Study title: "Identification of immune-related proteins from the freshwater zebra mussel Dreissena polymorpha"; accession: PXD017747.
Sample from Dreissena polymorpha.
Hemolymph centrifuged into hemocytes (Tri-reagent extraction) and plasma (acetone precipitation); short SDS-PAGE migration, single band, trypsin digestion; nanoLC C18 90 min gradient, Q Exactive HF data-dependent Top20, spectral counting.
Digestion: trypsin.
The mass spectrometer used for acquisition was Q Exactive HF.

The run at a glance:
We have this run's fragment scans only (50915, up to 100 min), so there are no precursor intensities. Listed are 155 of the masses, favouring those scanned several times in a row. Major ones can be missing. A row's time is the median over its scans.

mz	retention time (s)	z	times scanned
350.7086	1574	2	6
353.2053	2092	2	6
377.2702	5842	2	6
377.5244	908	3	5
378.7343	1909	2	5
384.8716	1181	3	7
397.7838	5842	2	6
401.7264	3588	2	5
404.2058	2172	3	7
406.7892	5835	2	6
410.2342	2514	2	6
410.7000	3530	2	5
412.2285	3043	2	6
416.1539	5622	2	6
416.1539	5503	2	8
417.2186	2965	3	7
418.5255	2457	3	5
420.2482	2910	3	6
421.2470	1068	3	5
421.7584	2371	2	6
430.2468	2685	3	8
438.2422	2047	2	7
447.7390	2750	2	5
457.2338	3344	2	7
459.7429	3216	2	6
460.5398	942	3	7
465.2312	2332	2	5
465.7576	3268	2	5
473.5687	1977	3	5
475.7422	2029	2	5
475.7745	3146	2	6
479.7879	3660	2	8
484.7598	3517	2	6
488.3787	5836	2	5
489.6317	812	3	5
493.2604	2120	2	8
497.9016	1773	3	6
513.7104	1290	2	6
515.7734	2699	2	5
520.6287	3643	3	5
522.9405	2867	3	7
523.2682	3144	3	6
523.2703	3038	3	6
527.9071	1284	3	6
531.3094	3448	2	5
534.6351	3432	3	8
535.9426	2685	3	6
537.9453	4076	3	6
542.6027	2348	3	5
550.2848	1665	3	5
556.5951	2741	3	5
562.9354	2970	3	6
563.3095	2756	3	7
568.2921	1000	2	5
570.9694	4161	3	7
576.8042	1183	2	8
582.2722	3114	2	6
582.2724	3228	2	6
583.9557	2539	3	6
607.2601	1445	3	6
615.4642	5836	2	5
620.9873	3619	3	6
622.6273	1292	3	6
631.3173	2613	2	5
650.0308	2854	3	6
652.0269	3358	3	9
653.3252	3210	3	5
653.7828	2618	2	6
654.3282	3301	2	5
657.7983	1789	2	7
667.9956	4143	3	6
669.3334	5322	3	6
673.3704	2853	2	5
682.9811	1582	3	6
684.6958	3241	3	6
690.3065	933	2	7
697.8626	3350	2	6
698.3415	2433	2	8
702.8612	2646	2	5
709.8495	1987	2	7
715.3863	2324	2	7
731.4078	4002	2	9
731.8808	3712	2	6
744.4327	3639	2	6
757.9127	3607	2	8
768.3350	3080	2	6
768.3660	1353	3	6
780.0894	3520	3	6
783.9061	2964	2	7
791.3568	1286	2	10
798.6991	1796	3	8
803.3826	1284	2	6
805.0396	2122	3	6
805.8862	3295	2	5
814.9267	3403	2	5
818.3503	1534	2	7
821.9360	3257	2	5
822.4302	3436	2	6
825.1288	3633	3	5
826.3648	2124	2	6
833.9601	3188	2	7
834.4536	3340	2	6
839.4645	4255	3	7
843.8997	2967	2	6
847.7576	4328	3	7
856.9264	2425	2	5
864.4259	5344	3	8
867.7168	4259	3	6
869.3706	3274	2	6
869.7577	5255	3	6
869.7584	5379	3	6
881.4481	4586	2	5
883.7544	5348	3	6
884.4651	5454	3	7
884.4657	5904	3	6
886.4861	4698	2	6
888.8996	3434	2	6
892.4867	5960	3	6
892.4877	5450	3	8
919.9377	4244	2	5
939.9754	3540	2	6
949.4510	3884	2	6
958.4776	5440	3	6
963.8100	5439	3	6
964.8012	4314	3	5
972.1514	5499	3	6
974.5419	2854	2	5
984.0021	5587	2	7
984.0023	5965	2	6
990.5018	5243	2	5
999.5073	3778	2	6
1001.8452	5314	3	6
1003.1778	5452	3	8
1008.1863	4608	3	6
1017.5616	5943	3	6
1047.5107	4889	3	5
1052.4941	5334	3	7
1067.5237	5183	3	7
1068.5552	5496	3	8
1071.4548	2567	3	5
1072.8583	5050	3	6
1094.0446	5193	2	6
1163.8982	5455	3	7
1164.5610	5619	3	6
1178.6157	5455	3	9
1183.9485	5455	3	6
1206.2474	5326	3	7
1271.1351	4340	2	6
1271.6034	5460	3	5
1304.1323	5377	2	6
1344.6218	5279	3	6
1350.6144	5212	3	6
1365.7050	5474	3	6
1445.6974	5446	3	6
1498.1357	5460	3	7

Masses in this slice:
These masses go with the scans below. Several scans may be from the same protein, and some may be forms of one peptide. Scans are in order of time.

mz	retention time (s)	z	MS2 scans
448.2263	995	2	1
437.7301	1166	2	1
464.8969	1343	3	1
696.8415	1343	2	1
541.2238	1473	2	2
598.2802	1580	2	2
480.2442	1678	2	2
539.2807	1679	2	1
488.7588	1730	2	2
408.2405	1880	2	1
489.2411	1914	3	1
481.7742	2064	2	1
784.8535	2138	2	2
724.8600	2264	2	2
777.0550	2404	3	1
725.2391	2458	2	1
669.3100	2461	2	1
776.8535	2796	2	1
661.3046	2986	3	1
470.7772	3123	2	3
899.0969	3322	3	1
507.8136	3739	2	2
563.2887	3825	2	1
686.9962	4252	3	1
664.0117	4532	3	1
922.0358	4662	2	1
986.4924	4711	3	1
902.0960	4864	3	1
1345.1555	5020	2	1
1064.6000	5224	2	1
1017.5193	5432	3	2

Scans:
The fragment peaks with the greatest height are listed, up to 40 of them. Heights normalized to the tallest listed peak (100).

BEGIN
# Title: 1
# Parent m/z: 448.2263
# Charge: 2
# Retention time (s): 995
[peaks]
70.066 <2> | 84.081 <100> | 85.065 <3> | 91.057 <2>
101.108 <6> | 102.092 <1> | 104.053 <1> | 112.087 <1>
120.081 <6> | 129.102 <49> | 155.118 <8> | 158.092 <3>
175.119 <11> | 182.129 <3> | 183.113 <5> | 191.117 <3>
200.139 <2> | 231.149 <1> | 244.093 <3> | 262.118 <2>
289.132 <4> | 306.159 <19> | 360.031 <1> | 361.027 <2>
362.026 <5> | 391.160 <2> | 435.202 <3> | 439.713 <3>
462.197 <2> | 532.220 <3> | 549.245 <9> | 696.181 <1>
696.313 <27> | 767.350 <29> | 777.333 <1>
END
Matches:
1) KAFNEMR - almost certain, 99%
What each peak is: immonium K-NH3 at 84.081, y6 at 767.350, y5 at 696.313, y2 at 306.159, y1 at 175.119, y4 at 549.245, immonium F at 120.081, a1 at 101.108, b2-NH3 at 183.113, y2-NH3 at 289.132, int(NE) at 244.093, y3 at 435.202, y1-NH3 at 158.092, b2-H2O at 182.129, y4-NH3 at 532.220, prec-NH3²⁺ at 439.713, int(FNE) at 391.160, int(AFNE) at 462.197, b2 at 200.139, int(FN) at 262.118, immonium M at 104.053, immonium R-NH3 at 112.087

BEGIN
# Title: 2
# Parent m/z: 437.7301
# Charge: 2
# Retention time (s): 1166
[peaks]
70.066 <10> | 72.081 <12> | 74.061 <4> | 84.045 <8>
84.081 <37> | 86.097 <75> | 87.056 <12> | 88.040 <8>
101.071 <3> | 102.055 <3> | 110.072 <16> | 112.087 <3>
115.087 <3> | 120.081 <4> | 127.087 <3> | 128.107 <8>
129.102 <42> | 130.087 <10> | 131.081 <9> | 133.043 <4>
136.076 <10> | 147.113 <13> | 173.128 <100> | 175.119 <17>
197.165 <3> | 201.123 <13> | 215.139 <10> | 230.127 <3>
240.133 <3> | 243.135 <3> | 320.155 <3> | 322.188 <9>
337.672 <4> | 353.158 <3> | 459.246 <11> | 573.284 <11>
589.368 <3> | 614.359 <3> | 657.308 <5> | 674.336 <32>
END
Matches:
1) SITNHFR - almost certain, 99%
What each peak is: a2 at 173.128, immonium L/I at 86.097, y5 at 674.336, y1 at 175.119, immonium H at 110.072, b2 at 201.123, immonium N at 87.056, y3 at 459.246, y4 at 573.284, int(IT) at 215.139, y2 at 322.188, y5-NH3 at 657.308, immonium F at 120.081, y5²⁺ at 337.672, immonium T at 74.061, immonium R-NH3 at 112.087, int(TNH) at 353.158

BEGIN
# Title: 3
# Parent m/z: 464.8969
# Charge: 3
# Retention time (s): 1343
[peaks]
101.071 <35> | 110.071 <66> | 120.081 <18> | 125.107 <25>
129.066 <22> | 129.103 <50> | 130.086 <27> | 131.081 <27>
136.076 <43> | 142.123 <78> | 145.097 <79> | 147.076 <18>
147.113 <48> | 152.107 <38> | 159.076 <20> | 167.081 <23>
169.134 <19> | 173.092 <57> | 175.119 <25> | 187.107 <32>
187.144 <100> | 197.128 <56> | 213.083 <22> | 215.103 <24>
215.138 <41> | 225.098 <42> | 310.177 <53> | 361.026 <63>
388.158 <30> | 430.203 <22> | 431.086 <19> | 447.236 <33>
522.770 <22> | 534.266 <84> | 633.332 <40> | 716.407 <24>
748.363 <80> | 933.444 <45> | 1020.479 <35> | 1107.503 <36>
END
Matches:
1) LTASSGQDVSHYK - almost certain, 99%
What each peak is: a2 at 187.144, y4 at 534.266, y6 at 748.363, int(TA-CO) at 145.097, immonium H at 110.071, int(TA) at 173.092, b2-H2O at 197.128, y2 at 310.177, y1-H2O at 129.103, y1 at 147.113, y8 at 933.444, immonium Y at 136.076, int(SH) at 225.098, b2 at 215.138, y5 at 633.332, y10 at 1107.503, immonium Q at 101.071, y9 at 1020.479, y3 at 447.236, int(VS) at 187.107, int(AS-CO) at 131.081, y1-NH3 at 130.086, int(DV) at 215.103, y3-NH3 at 430.203, int(AS) at 159.076, y2-NH3²⁺ at 147.076

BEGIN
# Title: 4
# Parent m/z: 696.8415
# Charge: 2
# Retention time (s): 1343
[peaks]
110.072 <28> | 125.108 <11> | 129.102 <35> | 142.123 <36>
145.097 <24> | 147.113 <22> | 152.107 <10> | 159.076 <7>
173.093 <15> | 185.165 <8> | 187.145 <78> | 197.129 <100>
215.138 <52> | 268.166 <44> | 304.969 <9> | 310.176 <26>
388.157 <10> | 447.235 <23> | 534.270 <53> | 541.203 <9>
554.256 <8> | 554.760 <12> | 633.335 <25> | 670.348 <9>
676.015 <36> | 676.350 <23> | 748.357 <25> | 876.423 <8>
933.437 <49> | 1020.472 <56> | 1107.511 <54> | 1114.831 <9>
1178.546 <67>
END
Same neutral mass as scan 3, at another charge and at about the same time. Recurring here: that scan's y2, y3, y4, y5, y6, y8, y9 and y10.
Matches:
1) LTASSGQDVSHYK - almost certain, 99%
What each peak is: b2-H2O at 197.129, a2 at 187.145, y11 at 1178.546, y9 at 1020.472, y10 at 1107.511, y4 at 534.270, b2 at 215.138, y8 at 933.437, b3-H2O at 268.166, y1-H2O at 129.102, immonium H at 110.072, y2 at 310.176, y5 at 633.335, y6 at 748.357, int(TA-CO) at 145.097, y3 at 447.235, y1 at 147.113, int(TA) at 173.093, y7 at 876.423, y10²⁺ at 554.256, int(AS) at 159.076

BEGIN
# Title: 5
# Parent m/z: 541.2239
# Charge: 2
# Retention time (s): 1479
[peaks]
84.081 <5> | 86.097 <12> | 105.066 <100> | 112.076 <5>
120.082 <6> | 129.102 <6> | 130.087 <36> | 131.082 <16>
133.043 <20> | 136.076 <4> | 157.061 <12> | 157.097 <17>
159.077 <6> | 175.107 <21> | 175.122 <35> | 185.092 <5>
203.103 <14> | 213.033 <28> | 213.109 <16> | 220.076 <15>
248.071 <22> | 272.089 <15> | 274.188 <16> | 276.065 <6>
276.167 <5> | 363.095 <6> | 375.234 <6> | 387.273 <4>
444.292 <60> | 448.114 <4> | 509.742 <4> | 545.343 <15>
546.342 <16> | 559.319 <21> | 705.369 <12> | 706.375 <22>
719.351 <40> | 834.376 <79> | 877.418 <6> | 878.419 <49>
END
Matches:
1) SC(cam)DC(cam)DGIVR - almost certain, 99%
What each peak is: y7 at 834.376, y4 at 444.292, y6 at 719.351, y1 at 175.122, b2 at 248.071, y5 at 559.319, immonium C(cam) at 133.043, y2 at 274.188, a2 at 220.076, immonium L/I at 86.097, b3 at 363.095, int(DC(cam)DG) at 448.114, y3 at 387.273

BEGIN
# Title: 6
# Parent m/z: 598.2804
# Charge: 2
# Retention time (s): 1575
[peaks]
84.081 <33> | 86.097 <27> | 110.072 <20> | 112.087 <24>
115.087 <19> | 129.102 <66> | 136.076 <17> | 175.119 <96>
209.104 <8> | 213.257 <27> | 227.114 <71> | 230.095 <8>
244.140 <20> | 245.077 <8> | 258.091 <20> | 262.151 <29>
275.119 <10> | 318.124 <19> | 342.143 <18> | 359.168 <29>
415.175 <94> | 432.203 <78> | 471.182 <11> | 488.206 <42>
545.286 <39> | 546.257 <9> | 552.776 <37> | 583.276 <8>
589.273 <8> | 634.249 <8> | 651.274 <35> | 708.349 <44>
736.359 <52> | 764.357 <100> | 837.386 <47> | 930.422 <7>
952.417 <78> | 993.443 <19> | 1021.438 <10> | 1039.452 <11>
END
Matches:
1) SRDEYLPC(cam)R - almost certain, 99%
What each peak is: b6 at 764.357, y1 at 175.119, y3-NH3 at 415.175, y7 at 952.417, y3 at 432.203, b2-NH3 at 227.114, a6 at 736.359, y6 at 837.386, y5 at 708.349, b4 at 488.206, y4 at 545.286, b5 at 651.274, b3 at 359.168, immonium L/I at 86.097, immonium R-NH3 at 112.087, int(PC(cam)) at 258.091, b2 at 244.140, y2-NH3 at 318.124, a8 at 993.443, b3-NH3 at 342.143, immonium Y at 136.076, b4-NH3 at 471.182, b8 at 1021.438, y8-NH3²⁺ at 546.257, int(DE) at 245.077, int(PC(cam)-CO) at 230.095, prec-H2O²⁺ at 589.273, b5-NH3 at 634.249

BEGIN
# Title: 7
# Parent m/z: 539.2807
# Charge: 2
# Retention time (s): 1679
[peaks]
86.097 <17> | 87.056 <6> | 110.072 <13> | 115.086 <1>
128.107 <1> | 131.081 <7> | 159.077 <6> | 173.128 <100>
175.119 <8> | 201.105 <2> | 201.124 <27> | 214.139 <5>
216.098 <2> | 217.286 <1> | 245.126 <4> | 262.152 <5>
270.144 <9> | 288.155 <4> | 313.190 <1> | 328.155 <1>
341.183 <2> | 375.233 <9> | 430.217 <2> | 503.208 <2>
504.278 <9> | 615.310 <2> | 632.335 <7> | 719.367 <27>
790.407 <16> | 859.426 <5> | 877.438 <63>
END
Matches:
1) SLSASQEISR - almost certain, 99%
What each peak is: a2 at 173.128, y8 at 877.438, b2 at 201.124, y6 at 719.367, immonium L/I at 86.097, y7 at 790.407, b3-H2O at 270.144, y4 at 504.278, y3 at 375.233, y1 at 175.119, y5 at 632.335, int(SA-CO) at 131.081, int(SA) at 159.077, y2 at 262.152, y8-H2O at 859.426, b3 at 288.155, y2-NH3 at 245.126, y8-H2O²⁺ at 430.217, int(SQ) at 216.098, b4-H2O at 341.183, y5-NH3 at 615.310

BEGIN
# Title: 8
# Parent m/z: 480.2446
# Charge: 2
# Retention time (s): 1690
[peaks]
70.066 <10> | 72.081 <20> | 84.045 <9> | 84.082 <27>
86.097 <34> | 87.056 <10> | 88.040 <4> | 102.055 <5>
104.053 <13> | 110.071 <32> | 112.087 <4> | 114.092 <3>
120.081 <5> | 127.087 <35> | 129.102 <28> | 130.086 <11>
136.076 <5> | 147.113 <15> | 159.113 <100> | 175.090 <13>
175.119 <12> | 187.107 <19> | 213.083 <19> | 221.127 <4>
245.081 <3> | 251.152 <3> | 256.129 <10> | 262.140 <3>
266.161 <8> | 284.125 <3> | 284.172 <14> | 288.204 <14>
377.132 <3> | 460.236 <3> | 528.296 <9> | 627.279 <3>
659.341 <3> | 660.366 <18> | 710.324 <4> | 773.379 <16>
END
Matches:
1) SVNMMLHK - almost certain, 99%
What each peak is: a2 at 159.113, immonium L/I at 86.097, immonium H at 110.071, y1-H2O at 129.102, immonium K-NH3 at 84.082, immonium V at 72.081, b2 at 187.107, y6 at 773.379, y1 at 147.113, y2 at 284.172, immonium M at 104.053, y1-NH3 at 130.086, immonium N at 87.056, y4 at 528.296, y2-H2O at 266.161, int(NMM) at 377.132, y5 at 659.341, int(LH) at 251.152, b3-NH3 at 284.125

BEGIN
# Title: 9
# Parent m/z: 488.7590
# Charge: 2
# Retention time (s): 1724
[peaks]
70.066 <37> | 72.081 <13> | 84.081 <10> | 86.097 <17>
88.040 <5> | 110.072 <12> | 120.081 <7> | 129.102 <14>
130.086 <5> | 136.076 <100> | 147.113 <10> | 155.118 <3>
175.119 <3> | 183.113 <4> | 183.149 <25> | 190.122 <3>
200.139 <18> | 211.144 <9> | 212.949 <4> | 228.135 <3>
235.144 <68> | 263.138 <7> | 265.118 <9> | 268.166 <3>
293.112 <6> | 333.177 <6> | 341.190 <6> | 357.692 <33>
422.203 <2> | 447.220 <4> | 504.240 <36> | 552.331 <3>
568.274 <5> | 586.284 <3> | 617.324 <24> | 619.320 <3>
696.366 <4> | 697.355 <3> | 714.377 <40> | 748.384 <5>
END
Matches: no reliable match

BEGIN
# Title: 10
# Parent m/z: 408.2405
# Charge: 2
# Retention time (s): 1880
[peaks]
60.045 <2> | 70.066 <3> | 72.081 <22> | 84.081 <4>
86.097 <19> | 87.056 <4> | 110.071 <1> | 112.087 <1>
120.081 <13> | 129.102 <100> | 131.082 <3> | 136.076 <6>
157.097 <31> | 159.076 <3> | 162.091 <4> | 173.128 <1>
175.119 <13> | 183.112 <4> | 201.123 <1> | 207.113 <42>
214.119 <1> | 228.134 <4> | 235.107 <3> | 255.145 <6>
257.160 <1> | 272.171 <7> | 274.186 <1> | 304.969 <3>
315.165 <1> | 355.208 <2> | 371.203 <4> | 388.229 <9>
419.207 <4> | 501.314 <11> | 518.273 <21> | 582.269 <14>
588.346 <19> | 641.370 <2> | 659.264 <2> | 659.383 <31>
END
Matches:
1) (carb)-IAKGEVR - highly likely, 85%
What each peak is: a1 at 129.102, y6 at 659.383, b1 at 157.097, immonium V at 72.081, y5 at 588.346, immonium L/I at 86.097, y1 at 175.119, b2 at 228.134, immonium K-NH3 at 84.081, y2-NH3 at 257.160, y2 at 274.186, int(KGE) at 315.165, immonium R-NH3 at 112.087

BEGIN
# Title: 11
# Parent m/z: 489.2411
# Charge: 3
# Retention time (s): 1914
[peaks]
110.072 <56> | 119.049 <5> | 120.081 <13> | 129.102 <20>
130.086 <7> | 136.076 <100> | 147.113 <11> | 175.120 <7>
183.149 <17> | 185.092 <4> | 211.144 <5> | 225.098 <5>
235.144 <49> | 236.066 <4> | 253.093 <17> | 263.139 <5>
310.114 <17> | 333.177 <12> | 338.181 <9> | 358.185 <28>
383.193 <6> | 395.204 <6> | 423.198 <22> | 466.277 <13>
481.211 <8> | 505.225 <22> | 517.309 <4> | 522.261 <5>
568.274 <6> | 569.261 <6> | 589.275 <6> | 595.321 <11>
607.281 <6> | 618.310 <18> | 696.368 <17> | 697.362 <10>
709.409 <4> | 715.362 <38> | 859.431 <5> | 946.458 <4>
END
Matches:
1) DHGLPSYTEYRK - almost certain, 99%
What each peak is: immonium Y at 136.076, immonium H at 110.072, b4 at 423.198, y1-H2O at 129.102, b2 at 253.093, b3 at 310.114, y5 at 696.368, int(LP-CO) at 183.149, y3 at 466.277, y4 at 595.321, y1 at 147.113, y1-NH3 at 130.086, a4 at 395.204, b6-H2O at 589.275, b6 at 607.281, y6 at 859.431, a2 at 225.098, int(LP) at 211.144, y8²⁺ at 522.261, y7 at 946.458, int(PS) at 185.092

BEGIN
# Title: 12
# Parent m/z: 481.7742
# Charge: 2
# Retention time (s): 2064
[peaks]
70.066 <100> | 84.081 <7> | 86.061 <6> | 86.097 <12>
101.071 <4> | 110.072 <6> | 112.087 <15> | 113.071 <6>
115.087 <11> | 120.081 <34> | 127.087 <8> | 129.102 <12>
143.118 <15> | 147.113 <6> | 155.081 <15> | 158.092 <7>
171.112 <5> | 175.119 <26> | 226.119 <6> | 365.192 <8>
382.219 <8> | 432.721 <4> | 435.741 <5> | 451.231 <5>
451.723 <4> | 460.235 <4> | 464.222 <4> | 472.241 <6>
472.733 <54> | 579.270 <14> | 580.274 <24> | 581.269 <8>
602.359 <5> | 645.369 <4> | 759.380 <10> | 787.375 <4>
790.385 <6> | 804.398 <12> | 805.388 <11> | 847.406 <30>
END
Matches:
1) GLFAQGAK(carb)K - about even, 40%
What each peak is: immonium F at 120.081, a2 at 143.118, immonium L/I at 86.097, y1-H2O at 129.102, immonium K-NH3 at 84.081, y1 at 147.113, b2 at 171.112, immonium Q at 101.071, y6 at 645.369

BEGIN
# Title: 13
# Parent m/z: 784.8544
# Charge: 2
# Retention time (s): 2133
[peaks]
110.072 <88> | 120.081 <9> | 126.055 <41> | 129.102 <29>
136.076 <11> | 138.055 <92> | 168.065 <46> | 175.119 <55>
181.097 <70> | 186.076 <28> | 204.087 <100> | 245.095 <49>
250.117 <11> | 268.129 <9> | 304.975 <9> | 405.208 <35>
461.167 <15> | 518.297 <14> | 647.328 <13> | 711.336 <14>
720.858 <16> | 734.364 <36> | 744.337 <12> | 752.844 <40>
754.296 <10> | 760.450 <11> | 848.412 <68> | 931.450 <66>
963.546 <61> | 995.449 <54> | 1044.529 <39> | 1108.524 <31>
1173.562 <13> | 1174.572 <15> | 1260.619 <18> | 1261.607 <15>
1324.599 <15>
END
Matches:
1) M(ox)PSEIM(ox)NSELTER - almost certain, 99%
What each peak is: b2-CH4SO at 181.097, y7 at 848.412, y8-CH4SO at 931.450, y1 at 175.119, y8 at 995.449, b2 at 245.095, prec-CH4SO²⁺ at 752.844, y9-CH4SO at 1044.529, y6 at 734.364, y3 at 405.208, y9 at 1108.524, b4 at 461.167, y11 at 1324.599, y12²⁺ at 711.336, y4 at 518.297, y5 at 647.328, b3-CH4SO at 268.129

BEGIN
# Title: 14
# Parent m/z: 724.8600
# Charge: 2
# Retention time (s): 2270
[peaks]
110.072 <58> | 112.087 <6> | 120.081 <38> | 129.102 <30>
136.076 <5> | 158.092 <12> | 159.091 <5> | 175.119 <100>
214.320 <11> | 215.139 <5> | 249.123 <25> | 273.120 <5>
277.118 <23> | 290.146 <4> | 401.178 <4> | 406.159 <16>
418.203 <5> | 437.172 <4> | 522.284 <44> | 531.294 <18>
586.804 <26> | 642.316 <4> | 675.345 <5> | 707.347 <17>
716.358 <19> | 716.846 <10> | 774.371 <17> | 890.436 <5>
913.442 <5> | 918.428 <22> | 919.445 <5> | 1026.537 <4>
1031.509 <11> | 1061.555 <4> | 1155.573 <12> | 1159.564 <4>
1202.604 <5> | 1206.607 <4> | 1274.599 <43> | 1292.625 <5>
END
Matches:
1) FEELRNEIQDR - almost certain, 99%
What each peak is: y1 at 175.119, y8²⁺ at 522.284, b10 at 1274.599, immonium F at 120.081, y9²⁺ at 586.804, a2 at 249.123, b2 at 277.118, b7 at 918.428, y4 at 531.294, y6 at 774.371, b3 at 406.159, y1-NH3 at 158.092, y9-NH3 at 1155.573, b8 at 1031.509, immonium R-NH3 at 112.087, b5 at 675.345, a7 at 890.436, y3 at 418.203, y7-NH3 at 913.442, y2-NH3 at 273.120, y8-NH3 at 1026.537, y3-NH3 at 401.178, b9 at 1159.564, y2 at 290.146, y5-H2O at 642.316

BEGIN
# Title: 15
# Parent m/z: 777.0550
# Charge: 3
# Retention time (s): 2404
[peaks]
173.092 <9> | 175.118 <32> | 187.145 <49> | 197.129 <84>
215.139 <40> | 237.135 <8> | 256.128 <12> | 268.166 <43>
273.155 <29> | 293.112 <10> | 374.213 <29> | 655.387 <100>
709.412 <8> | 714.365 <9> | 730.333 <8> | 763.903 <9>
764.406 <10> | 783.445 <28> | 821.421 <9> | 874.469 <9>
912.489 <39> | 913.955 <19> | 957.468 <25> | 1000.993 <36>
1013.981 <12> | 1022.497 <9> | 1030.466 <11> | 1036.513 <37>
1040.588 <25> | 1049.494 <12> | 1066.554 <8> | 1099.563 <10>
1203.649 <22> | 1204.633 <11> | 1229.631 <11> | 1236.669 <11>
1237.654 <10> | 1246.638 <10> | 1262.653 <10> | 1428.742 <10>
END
Matches: unassigned

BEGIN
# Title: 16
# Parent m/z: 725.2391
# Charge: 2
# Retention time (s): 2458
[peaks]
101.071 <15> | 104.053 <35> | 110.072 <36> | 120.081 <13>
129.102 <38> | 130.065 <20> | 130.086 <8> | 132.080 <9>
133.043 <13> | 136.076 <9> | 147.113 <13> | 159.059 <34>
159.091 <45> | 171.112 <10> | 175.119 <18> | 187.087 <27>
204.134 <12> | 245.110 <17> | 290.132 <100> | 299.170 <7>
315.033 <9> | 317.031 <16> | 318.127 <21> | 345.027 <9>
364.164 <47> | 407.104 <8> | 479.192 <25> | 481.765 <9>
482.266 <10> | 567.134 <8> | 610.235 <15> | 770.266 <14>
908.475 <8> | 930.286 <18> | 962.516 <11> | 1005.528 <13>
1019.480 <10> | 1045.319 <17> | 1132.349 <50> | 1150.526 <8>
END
Matches:
1) MWSDC(cam)C(cam)MDC(cam)GK - almost certain, 99%
What each peak is: a2 at 290.132, y9 at 1132.349, y3 at 364.164, immonium W at 159.091, y1-H2O at 129.102, immonium M at 104.053, y4 at 479.192, b2 at 318.127, y7 at 930.286, y8 at 1045.319, y5 at 610.235, y6 at 770.266, y1 at 147.113, immonium C(cam) at 133.043, y2 at 204.134, int(DC(cam)C(cam)M) at 567.134, y1-NH3 at 130.086, int(C(cam)MD) at 407.104

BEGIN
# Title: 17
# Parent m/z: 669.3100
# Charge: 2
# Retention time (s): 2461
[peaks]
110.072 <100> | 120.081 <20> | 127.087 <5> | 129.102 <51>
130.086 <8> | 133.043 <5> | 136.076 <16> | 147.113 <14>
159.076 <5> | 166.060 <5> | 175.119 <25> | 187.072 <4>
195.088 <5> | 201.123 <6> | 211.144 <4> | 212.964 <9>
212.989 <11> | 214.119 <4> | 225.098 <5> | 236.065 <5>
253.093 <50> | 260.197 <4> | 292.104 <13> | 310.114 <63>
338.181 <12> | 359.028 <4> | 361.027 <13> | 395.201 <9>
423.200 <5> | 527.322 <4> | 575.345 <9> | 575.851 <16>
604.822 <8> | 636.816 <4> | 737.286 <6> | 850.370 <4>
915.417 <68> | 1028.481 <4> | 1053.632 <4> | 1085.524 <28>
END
Relative to scan 11, this peptide measures about 128.10 Da lighter. Shared peaks include that scan's b2, b3 and b4. Moved by the same mass: that scan's y3 to 338.181 (y2 here).
Matches:
1) DHGLPSYTEYR - almost certain, 99%
What each peak is: immonium H at 110.072, y7 at 915.417, b3 at 310.114, b2 at 253.093, y9 at 1085.524, y1 at 175.119, immonium Y at 136.076, b3-H2O at 292.104, y2 at 338.181, a4 at 395.201, a2 at 225.098, b4 at 423.200, int(HG) at 195.088, int(LP) at 211.144

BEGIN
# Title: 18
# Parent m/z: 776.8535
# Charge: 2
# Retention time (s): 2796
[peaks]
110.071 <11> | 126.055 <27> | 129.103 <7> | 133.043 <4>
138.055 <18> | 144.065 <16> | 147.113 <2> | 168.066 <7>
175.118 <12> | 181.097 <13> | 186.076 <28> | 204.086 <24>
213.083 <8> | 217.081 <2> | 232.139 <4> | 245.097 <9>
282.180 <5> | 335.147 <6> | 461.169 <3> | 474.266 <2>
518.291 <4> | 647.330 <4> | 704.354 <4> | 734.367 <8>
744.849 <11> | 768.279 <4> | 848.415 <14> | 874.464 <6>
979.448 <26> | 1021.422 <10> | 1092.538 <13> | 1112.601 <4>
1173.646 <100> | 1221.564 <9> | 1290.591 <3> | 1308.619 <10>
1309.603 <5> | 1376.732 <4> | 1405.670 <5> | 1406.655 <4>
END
Relative to scan 13, the neutral mass is about 16.00 Da lighter. Shared peaks include scan 13's b2, b4, y1, y4, y5, y6 and y7. Moved by the same mass: that scan's y8 to 979.448, y9 to 1092.538, y11 to 1308.619.
Matches:
1) M(ox)PSEIMNSELTER - almost certain, 99%
What each peak is: y8 at 979.448, y7 at 848.415, b2-CH4SO at 181.097, y9 at 1092.538, y1 at 175.118, prec-CH4SO²⁺ at 744.849, y11 at 1308.619, y10 at 1221.564, b2 at 245.097, y6 at 734.367, y12 at 1405.670, y4 at 518.291, y5 at 647.330, b4 at 461.169, y11-H2O at 1290.591

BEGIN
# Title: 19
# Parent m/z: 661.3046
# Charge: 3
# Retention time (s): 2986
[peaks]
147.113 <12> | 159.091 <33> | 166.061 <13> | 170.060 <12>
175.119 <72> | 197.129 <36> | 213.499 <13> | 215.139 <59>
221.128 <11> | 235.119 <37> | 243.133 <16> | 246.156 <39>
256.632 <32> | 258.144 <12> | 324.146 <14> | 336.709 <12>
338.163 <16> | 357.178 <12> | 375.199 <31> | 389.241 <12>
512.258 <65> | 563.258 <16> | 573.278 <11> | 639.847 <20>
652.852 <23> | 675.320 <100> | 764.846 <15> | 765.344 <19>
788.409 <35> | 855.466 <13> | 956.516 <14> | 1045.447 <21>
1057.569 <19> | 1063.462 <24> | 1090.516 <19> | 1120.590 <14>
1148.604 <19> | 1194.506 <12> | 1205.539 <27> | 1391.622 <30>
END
Matches:
1) EINPHWDGNMLYHEAR - almost certain, 99%
What each peak is: y5 at 675.320, y1 at 175.119, y4 at 512.258, a2 at 215.139, y2 at 246.156, int(PH) at 235.119, y6 at 788.409, immonium W at 159.091, y4²⁺ at 256.632, y3 at 375.199, y11 at 1391.622, y10 at 1205.539, b9 at 1063.462, b9-H2O at 1045.447, y9 at 1090.516, y12²⁺ M+1 at 765.344, y5²⁺ at 338.163, b2 at 243.133, y12²⁺ at 764.846, int(HW) at 324.146, b10 at 1194.506, b3 at 357.178, b5-H2O at 573.278

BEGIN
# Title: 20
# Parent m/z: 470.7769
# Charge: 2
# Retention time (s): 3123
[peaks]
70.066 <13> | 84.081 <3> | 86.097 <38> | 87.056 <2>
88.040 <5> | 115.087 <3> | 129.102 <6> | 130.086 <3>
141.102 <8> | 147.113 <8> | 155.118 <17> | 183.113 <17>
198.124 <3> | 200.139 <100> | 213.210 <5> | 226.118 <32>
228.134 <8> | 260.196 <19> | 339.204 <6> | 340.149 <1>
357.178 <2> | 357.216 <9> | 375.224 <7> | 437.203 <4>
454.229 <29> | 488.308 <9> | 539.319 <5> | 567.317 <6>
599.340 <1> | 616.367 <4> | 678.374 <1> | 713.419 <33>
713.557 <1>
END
Matches:
1) NIPQIDLK - almost certain, 99%
What each peak is: a2 at 200.139, immonium L/I at 86.097, y6 at 713.419, int(PQ) at 226.118, int(PQID) at 454.229, y2 at 260.196, immonium P at 70.066, y6²⁺ at 357.216, y4 at 488.308, b2 at 228.134, y1 at 147.113, y3 at 375.224, int(IPQ) at 339.204, y1-H2O at 129.102, int(PQIDL) at 567.317, immonium D at 88.040, y5 at 616.367, immonium K-NH3 at 84.081, y1-NH3 at 130.086, int(PQ-CO) at 198.124, int(QID) at 357.178, a1 at 87.056, y5-NH3 at 599.340

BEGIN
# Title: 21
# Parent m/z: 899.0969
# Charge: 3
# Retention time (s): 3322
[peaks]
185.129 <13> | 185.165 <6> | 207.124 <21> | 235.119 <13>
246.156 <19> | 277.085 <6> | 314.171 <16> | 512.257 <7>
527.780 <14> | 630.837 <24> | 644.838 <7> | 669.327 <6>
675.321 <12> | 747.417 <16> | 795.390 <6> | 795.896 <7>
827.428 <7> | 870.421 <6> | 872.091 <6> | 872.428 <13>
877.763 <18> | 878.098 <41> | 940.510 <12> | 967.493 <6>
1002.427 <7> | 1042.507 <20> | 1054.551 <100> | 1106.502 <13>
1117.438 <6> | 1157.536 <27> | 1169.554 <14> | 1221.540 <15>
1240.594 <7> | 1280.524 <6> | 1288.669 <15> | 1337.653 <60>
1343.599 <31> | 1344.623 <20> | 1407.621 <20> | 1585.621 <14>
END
Compared with scan 19, this peptide measures about 713.38 Da heavier. Recurring here: that scan's y2, y4 and y5.
Matches:
1) IADELREINPHWDGNM(ox)LYHEAR - highly likely, 90%
What each peak is: b9 at 1054.551, prec-CH4SO³⁺ M+1 at 878.098, y10-CH4SO at 1157.536, y9-CH4SO at 1042.507, y11 at 1407.621, y2 at 246.156, prec-CH4SO³⁺ at 877.763, y10 at 1221.540, b11 at 1288.669, b9²⁺ at 527.780, b2 at 185.129, y9 at 1106.502, b8 at 940.510, y5 at 675.321, b13²⁺ M+1 at 795.896, y4 at 512.257, b7 at 827.428, b11²⁺ at 644.838, b13²⁺ at 795.390
Looks chimeric with: LAEM(ox)PADSGYPAYLGAR (2+, m/z 899.43): b3 at 314.171, y7 at 747.417, y11 at 1169.554, y12 at 1240.594, y13 at 1337.653

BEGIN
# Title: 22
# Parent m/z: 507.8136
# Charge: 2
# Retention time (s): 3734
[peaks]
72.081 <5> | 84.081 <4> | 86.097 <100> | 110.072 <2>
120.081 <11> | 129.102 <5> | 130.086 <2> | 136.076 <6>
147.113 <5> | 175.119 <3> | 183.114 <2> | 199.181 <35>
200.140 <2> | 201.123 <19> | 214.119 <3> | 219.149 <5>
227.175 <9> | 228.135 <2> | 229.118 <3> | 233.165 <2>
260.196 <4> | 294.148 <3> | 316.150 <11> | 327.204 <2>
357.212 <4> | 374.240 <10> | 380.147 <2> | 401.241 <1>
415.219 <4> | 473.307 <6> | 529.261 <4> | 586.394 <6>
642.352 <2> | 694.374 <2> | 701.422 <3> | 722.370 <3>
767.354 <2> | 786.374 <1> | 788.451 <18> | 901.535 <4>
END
Matches:
1) ILSDIVNLK - more likely than not, 70%
2) IISDIVNLK - less likely, 30%
Mass alone cannot separate the I and L versions.
What each peak is (best match): immonium L/I at 86.097, a2 at 199.181, int(LS) at 201.123, y7 at 788.451, int(LSD) at 316.150, y3 at 374.240, b2 at 227.175, y5 at 586.394, y4 at 473.307, immonium V at 72.081, y1-H2O at 129.102, y1 at 147.113, int(SDIV) at 415.219, y3-NH3 at 357.212, y8 at 901.535, y2 at 260.196, immonium K-NH3 at 84.081, int(VN) at 214.119, int(DI) at 229.118, y6 at 701.422, int(IVN) at 327.204, int(NL-CO) at 200.140, int(LS-H2O) at 183.114, int(NL) at 228.135, y1-NH3 at 130.086

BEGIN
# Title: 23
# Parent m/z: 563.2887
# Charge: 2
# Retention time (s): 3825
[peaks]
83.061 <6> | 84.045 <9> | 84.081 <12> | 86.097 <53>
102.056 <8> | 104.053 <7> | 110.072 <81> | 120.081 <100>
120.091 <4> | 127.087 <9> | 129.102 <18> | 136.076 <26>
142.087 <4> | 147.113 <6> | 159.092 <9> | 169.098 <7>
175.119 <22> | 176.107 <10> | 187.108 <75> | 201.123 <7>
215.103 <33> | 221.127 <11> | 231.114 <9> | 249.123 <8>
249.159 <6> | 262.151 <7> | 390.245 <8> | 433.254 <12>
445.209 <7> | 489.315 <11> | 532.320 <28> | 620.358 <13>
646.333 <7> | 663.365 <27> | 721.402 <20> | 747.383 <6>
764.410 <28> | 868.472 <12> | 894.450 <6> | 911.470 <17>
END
Matches:
1) DVFTMVK(carb)SR - highly likely, 85%
What each peak is: immonium F at 120.081, a2 at 187.108, b2 at 215.103, y4 at 532.320, y6 at 764.410, y5 at 663.365, y1 at 175.119, y7 at 911.470, y3 at 433.254, int(FT-CO) at 221.127, int(FT-H2O) at 231.114, int(FT) at 249.123, y5-NH3 at 646.333, b4-H2O at 445.209, y2 at 262.151, immonium M at 104.053, y6-NH3 at 747.383, y7-NH3 at 894.450

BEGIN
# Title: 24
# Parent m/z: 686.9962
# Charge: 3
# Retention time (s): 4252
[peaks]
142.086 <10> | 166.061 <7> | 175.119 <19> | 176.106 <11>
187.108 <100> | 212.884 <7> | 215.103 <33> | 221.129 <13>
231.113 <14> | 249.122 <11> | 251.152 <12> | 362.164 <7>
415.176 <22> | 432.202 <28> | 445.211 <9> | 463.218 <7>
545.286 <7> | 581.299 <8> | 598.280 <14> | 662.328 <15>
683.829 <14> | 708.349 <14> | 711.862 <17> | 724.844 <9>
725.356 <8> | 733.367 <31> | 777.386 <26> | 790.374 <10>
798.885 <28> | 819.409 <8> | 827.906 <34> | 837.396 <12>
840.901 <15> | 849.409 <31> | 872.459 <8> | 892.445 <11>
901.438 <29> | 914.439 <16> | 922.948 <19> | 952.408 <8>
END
Against scan 6, this peptide measures about 863.42 Da heavier. Recurring here: that scan's y1, y3, y4, y5 and y6.
Matches:
1) DVFTMVK(carb)SRDEYLPC(cam)R - highly likely, 90%
What each peak is: a2 at 187.108, b2 at 215.103, y13²⁺ at 849.409, y11²⁺ at 733.367, y3 at 432.202, y12²⁺ at 798.885, y3-NH3 at 415.176, y1 at 175.119, y14²⁺ at 922.948, y13-NH3²⁺ at 840.901, int(FT-H2O) at 231.113, y10²⁺ at 683.829, y5 at 708.349, y9²⁺ at 598.280, int(FT-CO) at 221.129, y6 at 837.396, int(FT) at 249.122, y12-NH3²⁺ at 790.374, y11-NH3²⁺ at 724.844, b4-H2O at 445.211, y4 at 545.286, b4 at 463.218

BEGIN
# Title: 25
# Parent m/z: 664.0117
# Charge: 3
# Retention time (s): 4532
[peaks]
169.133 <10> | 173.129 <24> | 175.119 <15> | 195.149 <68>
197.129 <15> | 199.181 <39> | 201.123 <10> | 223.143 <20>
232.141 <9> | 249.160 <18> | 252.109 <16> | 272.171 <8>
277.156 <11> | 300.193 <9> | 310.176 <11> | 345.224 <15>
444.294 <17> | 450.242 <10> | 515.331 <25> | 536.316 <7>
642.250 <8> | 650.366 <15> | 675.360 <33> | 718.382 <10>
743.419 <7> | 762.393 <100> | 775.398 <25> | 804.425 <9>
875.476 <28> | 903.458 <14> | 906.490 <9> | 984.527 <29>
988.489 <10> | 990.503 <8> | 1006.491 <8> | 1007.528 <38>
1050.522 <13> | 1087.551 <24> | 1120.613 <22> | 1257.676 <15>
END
Matches:
1) IIGGMMQHITYTAWLPR isolated at M+2 - more likely than not, 75%
2) IIGGMMQ(deam)HITYTAWLPR isolated at M+1 - less likely, 15%
Deamidation and a 13C precursor both add about 1 Da.
What each peak is (best match): a2 at 199.181, y8 at 1007.528, y9 at 1120.613, y10 at 1257.676, y1 at 175.119, y7 at 906.490, y2 at 272.171, y8-NH3 at 990.503, y6 at 743.419

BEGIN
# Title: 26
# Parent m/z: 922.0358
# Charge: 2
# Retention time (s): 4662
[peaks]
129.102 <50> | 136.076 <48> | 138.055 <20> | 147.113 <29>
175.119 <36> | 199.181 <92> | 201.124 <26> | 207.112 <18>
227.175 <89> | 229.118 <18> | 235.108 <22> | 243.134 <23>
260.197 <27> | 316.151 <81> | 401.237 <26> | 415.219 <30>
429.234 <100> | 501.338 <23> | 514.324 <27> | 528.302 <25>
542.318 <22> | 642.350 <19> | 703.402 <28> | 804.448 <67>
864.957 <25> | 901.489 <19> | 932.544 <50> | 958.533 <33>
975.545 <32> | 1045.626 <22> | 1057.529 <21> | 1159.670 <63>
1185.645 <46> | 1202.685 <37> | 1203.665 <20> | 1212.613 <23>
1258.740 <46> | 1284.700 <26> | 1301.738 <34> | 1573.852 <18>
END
Matches:
1) ILSDIVNLK(carb)TSDQILK - more likely than not, 70%
What each peak is: b4 at 429.234, a2 at 199.181, b2 at 227.175, int(LSD) at 316.151, y7 at 804.448, y1-H2O at 129.102, y10-NH3 at 1185.645, y10 at 1202.685, y11 at 1301.738, y8 at 975.545, int(SDIV) at 415.219, y1 at 147.113, y6 at 703.402, y2 at 260.197, a5 at 514.324, int(LS) at 201.124, a4 at 401.237, y11-NH3 at 1284.700, y4 at 501.338, b5 at 542.318, int(DI) at 229.118

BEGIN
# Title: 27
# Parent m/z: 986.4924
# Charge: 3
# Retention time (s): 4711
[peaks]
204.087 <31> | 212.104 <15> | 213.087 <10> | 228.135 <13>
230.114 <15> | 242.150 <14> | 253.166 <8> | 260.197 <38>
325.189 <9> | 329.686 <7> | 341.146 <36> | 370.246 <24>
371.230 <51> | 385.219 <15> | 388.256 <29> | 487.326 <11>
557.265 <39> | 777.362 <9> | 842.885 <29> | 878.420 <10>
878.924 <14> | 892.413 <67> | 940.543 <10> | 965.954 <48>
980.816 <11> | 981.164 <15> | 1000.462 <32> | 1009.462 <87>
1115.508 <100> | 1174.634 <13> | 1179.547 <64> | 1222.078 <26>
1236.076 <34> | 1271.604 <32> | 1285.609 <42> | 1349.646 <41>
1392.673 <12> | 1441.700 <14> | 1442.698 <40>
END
Matches:
1) LRDGDRFWYENTMVFSPDQLVQLK - almost certain, 98%
What each peak is: b18²⁺ at 1115.508, b16²⁺ at 1009.462, b14²⁺ at 892.413, b19²⁺ at 1179.547, y3-NH3 at 371.230, b15²⁺ at 965.954, b21²⁺ at 1285.609, b22²⁺ at 1349.646, b5 at 557.265, y2 at 260.197, int(PDQ) at 341.146, b20²⁺ at 1236.076, b16-H2O²⁺ at 1000.462, b13²⁺ at 842.885, y3 at 388.256, y3-H2O at 370.246, b3 at 385.219, int(QL) at 242.150, y10 at 1174.634, int(VQ) at 228.135, y4 at 487.326, prec-NH3³⁺ at 980.816, y8 at 940.543, int(PD) at 213.087, b12²⁺ at 777.362, b2-NH3 at 253.166

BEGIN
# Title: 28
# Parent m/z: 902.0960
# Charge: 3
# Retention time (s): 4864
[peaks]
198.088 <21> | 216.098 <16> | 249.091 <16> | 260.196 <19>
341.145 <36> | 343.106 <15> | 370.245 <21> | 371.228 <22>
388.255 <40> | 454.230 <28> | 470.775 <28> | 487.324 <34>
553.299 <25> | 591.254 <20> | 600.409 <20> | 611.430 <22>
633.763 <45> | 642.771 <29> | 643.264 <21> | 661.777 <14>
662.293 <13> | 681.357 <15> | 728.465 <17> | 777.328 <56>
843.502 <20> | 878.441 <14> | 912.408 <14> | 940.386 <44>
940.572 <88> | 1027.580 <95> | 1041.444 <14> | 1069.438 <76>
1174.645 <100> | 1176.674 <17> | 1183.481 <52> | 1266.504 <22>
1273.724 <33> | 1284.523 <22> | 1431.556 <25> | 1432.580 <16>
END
Compared with scan 27, this peptide measures about 253.19 Da lighter. The peaks in common include scan 27's y2, y3, y4 and y10.
Matches:
1) DGDRFWYENTM(ox)VFSPDQLVQLK - almost certain, 99%
What each peak is: y10 at 1174.645, y9 at 1027.580, b8 at 1069.438, b6 at 777.328, b9 at 1183.481, b10-H2O²⁺ at 633.763, b7 at 940.386, y3 at 388.255, int(PDQ) at 341.145, y4 at 487.324, y11 at 1273.724, b10²⁺ at 642.771, y8²⁺ at 470.775, int(PDQL) at 454.230, b11 at 1431.556, int(PDQLV) at 553.299, b10 at 1284.523, y3-NH3 at 371.228, b10-H2O at 1266.504, y3-H2O at 370.245, int(NT-H2O) at 198.088, y7 at 843.502, y5 at 600.409, b5 at 591.254, y2 at 260.196, y6 at 728.465, int(TM(ox)) at 249.091, int(NT) at 216.098, int(PDQLVQ) at 681.357, a8 at 1041.444

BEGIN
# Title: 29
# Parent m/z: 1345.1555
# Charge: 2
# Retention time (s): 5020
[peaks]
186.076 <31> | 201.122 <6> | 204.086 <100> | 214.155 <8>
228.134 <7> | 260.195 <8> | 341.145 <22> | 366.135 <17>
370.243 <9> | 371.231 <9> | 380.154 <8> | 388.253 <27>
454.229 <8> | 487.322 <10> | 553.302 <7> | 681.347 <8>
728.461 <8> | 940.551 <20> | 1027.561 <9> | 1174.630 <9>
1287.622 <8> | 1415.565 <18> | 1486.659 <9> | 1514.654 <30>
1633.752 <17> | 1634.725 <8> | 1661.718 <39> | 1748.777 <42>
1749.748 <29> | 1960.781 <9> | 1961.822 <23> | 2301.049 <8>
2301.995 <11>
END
Matches:
1) DGDRFWYENTMVFSPDQLVQLK isolated at M+1 - highly likely, 90%
What each peak is: b13 at 1661.718, b12 at 1514.654, y3 at 388.253, int(PDQ) at 341.145, y8 at 940.551, b11 at 1415.565, y4 at 487.322, y3-NH3 at 371.231, y10 at 1174.630, y9 at 1027.561, b16 at 1960.781, y3-H2O at 370.243, b19 at 2301.049, y2 at 260.195, y6 at 728.461, int(PDQL) at 454.229

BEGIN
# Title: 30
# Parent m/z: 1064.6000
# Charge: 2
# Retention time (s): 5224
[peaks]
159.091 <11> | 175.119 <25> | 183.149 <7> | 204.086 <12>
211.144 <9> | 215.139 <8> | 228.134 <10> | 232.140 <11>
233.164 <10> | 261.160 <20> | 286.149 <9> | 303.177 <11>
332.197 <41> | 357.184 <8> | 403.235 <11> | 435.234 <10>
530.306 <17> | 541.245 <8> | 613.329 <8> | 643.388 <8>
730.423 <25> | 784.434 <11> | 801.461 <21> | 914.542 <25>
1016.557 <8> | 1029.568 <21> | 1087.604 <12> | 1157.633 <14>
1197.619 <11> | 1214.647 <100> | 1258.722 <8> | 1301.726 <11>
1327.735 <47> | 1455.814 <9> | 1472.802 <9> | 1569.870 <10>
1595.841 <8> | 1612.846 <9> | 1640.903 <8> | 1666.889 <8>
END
Matches: no reliable match

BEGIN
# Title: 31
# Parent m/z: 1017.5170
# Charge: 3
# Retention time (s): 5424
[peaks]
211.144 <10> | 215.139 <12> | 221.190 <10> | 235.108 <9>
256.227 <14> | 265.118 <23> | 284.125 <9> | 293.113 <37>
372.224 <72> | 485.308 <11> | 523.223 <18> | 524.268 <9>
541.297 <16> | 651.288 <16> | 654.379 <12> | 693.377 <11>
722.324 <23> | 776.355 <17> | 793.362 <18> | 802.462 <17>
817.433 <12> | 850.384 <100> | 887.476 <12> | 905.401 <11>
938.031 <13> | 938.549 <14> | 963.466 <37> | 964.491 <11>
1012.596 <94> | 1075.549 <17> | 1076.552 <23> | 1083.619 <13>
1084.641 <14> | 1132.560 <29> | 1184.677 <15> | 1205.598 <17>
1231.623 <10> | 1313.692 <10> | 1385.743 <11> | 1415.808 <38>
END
Matches:
1) ANLELIYGNVEN(deam)IDLFVGGMAETTLPGAK - about even, 45%
2) ANLELIYGN(deam)VENIDLFVGGMAETTLPGAK - about even, 40%
What each peak is (best match): y4 at 372.224, y12 at 1132.560, y11 M+1 at 1076.552, y11 at 1075.549, b5 at 541.297, b7 at 817.433, b6 at 654.379, y9 at 887.476, y5 at 485.308, y13 at 1231.623, b5-NH3 at 524.268

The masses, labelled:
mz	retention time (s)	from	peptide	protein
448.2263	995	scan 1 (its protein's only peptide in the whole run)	KAFNEMR	Fibrinogen C-terminal domain-containing protein (A0A9D4F409) (rests on one peptide)
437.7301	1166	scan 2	SITNHFR	Peroxidasin (A0A9D4CW58)
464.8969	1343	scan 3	LTASSGQDVSHYK	Fibrinogen C-terminal domain-containing protein (A0A9D4EEY0)
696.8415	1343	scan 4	LTASSGQDVSHYK	Fibrinogen C-terminal domain-containing protein (A0A9D4EEY0)
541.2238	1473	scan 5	SC(cam)DC(cam)DGIVR	Fibrinogen C-terminal domain-containing protein (A0A9D4EEY0)
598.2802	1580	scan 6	SRDEYLPC(cam)R	Peroxidasin (A0A9D4CW58)
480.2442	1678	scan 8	SVNMMLHK	Fibrinogen C-terminal domain-containing protein (A0A9D4EEY0)
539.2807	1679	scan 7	SLSASQEISR	Fibrinogen C-terminal domain-containing protein (A0A9D4EEY0)
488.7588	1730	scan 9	unknown	-
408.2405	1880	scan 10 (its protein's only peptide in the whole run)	(carb)-IAKGEVR	Poly [ADP-ribose] polymerase (A0A9D4KS60) (rests on one peptide)
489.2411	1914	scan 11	DHGLPSYTEYRK	Peroxidasin (A0A9D4CW58)
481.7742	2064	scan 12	GLFAQGAK(carb)K (only a guess)	Peroxidasin (A0A9D4CW58), if the peptide is right
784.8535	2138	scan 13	M(ox)PSEIM(ox)NSELTER	Peroxidasin (A0A9D4CW58)
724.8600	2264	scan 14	FEELRNEIQDR	Peroxidasin (A0A9D4CW58)
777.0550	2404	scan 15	unknown	-
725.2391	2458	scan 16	MWSDC(cam)C(cam)MDC(cam)GK	Peroxidasin (A0A9D4CW58)
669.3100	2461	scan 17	DHGLPSYTEYR	Peroxidasin (A0A9D4CW58)
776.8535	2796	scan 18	M(ox)PSEIMNSELTER	Peroxidasin (A0A9D4CW58)
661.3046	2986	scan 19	EINPHWDGNMLYHEAR	Peroxidasin (A0A9D4CW58)
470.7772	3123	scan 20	NIPQIDLK	Peroxidasin (A0A9D4CW58)
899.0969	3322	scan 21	IADELREINPHWDGNM(ox)LYHEAR	Peroxidasin (A0A9D4CW58)
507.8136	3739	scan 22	ILSDIVNLK (I or L uncertain)	Fibrinogen C-terminal domain-containing protein (A0A9D4EEY0)
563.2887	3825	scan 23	DVFTMVK(carb)SR	Peroxidasin (A0A9D4CW58)
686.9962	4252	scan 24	DVFTMVK(carb)SRDEYLPC(cam)R	Peroxidasin (A0A9D4CW58)
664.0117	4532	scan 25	IIGGMMQHITYTAWLPR isolated at M+2 (uncertain)	Peroxidasin (A0A9D4CW58)
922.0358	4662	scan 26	ILSDIVNLK(carb)TSDQILK (uncertain)	Fibrinogen C-terminal domain-containing protein (A0A9D4EEY0), if the peptide is right
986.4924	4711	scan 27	LRDGDRFWYENTMVFSPDQLVQLK	Peroxidasin (A0A9D4CW58)
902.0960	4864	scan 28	DGDRFWYENTM(ox)VFSPDQLVQLK	Peroxidasin (A0A9D4CW58)
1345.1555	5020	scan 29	DGDRFWYENTMVFSPDQLVQLK isolated at M+1	Peroxidasin (A0A9D4CW58)
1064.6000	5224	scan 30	unknown	-
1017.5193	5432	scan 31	ANLELIYGNVEN(deam)IDLFVGGMAETTLPGAK (uncertain)	Peroxidasin (A0A9D4CW58)

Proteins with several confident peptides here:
- Scans 2, 6, 11, 13, 14, 16, 17, 18, 19, 20, 21, 23, 24, 25, 27, 28, 29 and 31: 16 peptides of Peroxidasin (DPMN_039541, A0A9D4CW58). These scans cover residues 544-565, 567-583, 676-688, 710-721, 731-741, 745-773, 789-812, 833-867 and 873-879 of its 1017 residues. Scan 12 may belong here too.
- Scans 3, 4, 5, 7, 8 and 22: 5 peptides of Fibrinogen C-terminal domain-containing protein (DPMN_157166, A0A9D4EEY0). These scans cover residues 87-99, 109-117, 131-138 and 227-245 of its 471 residues. Scan 26 may belong here too.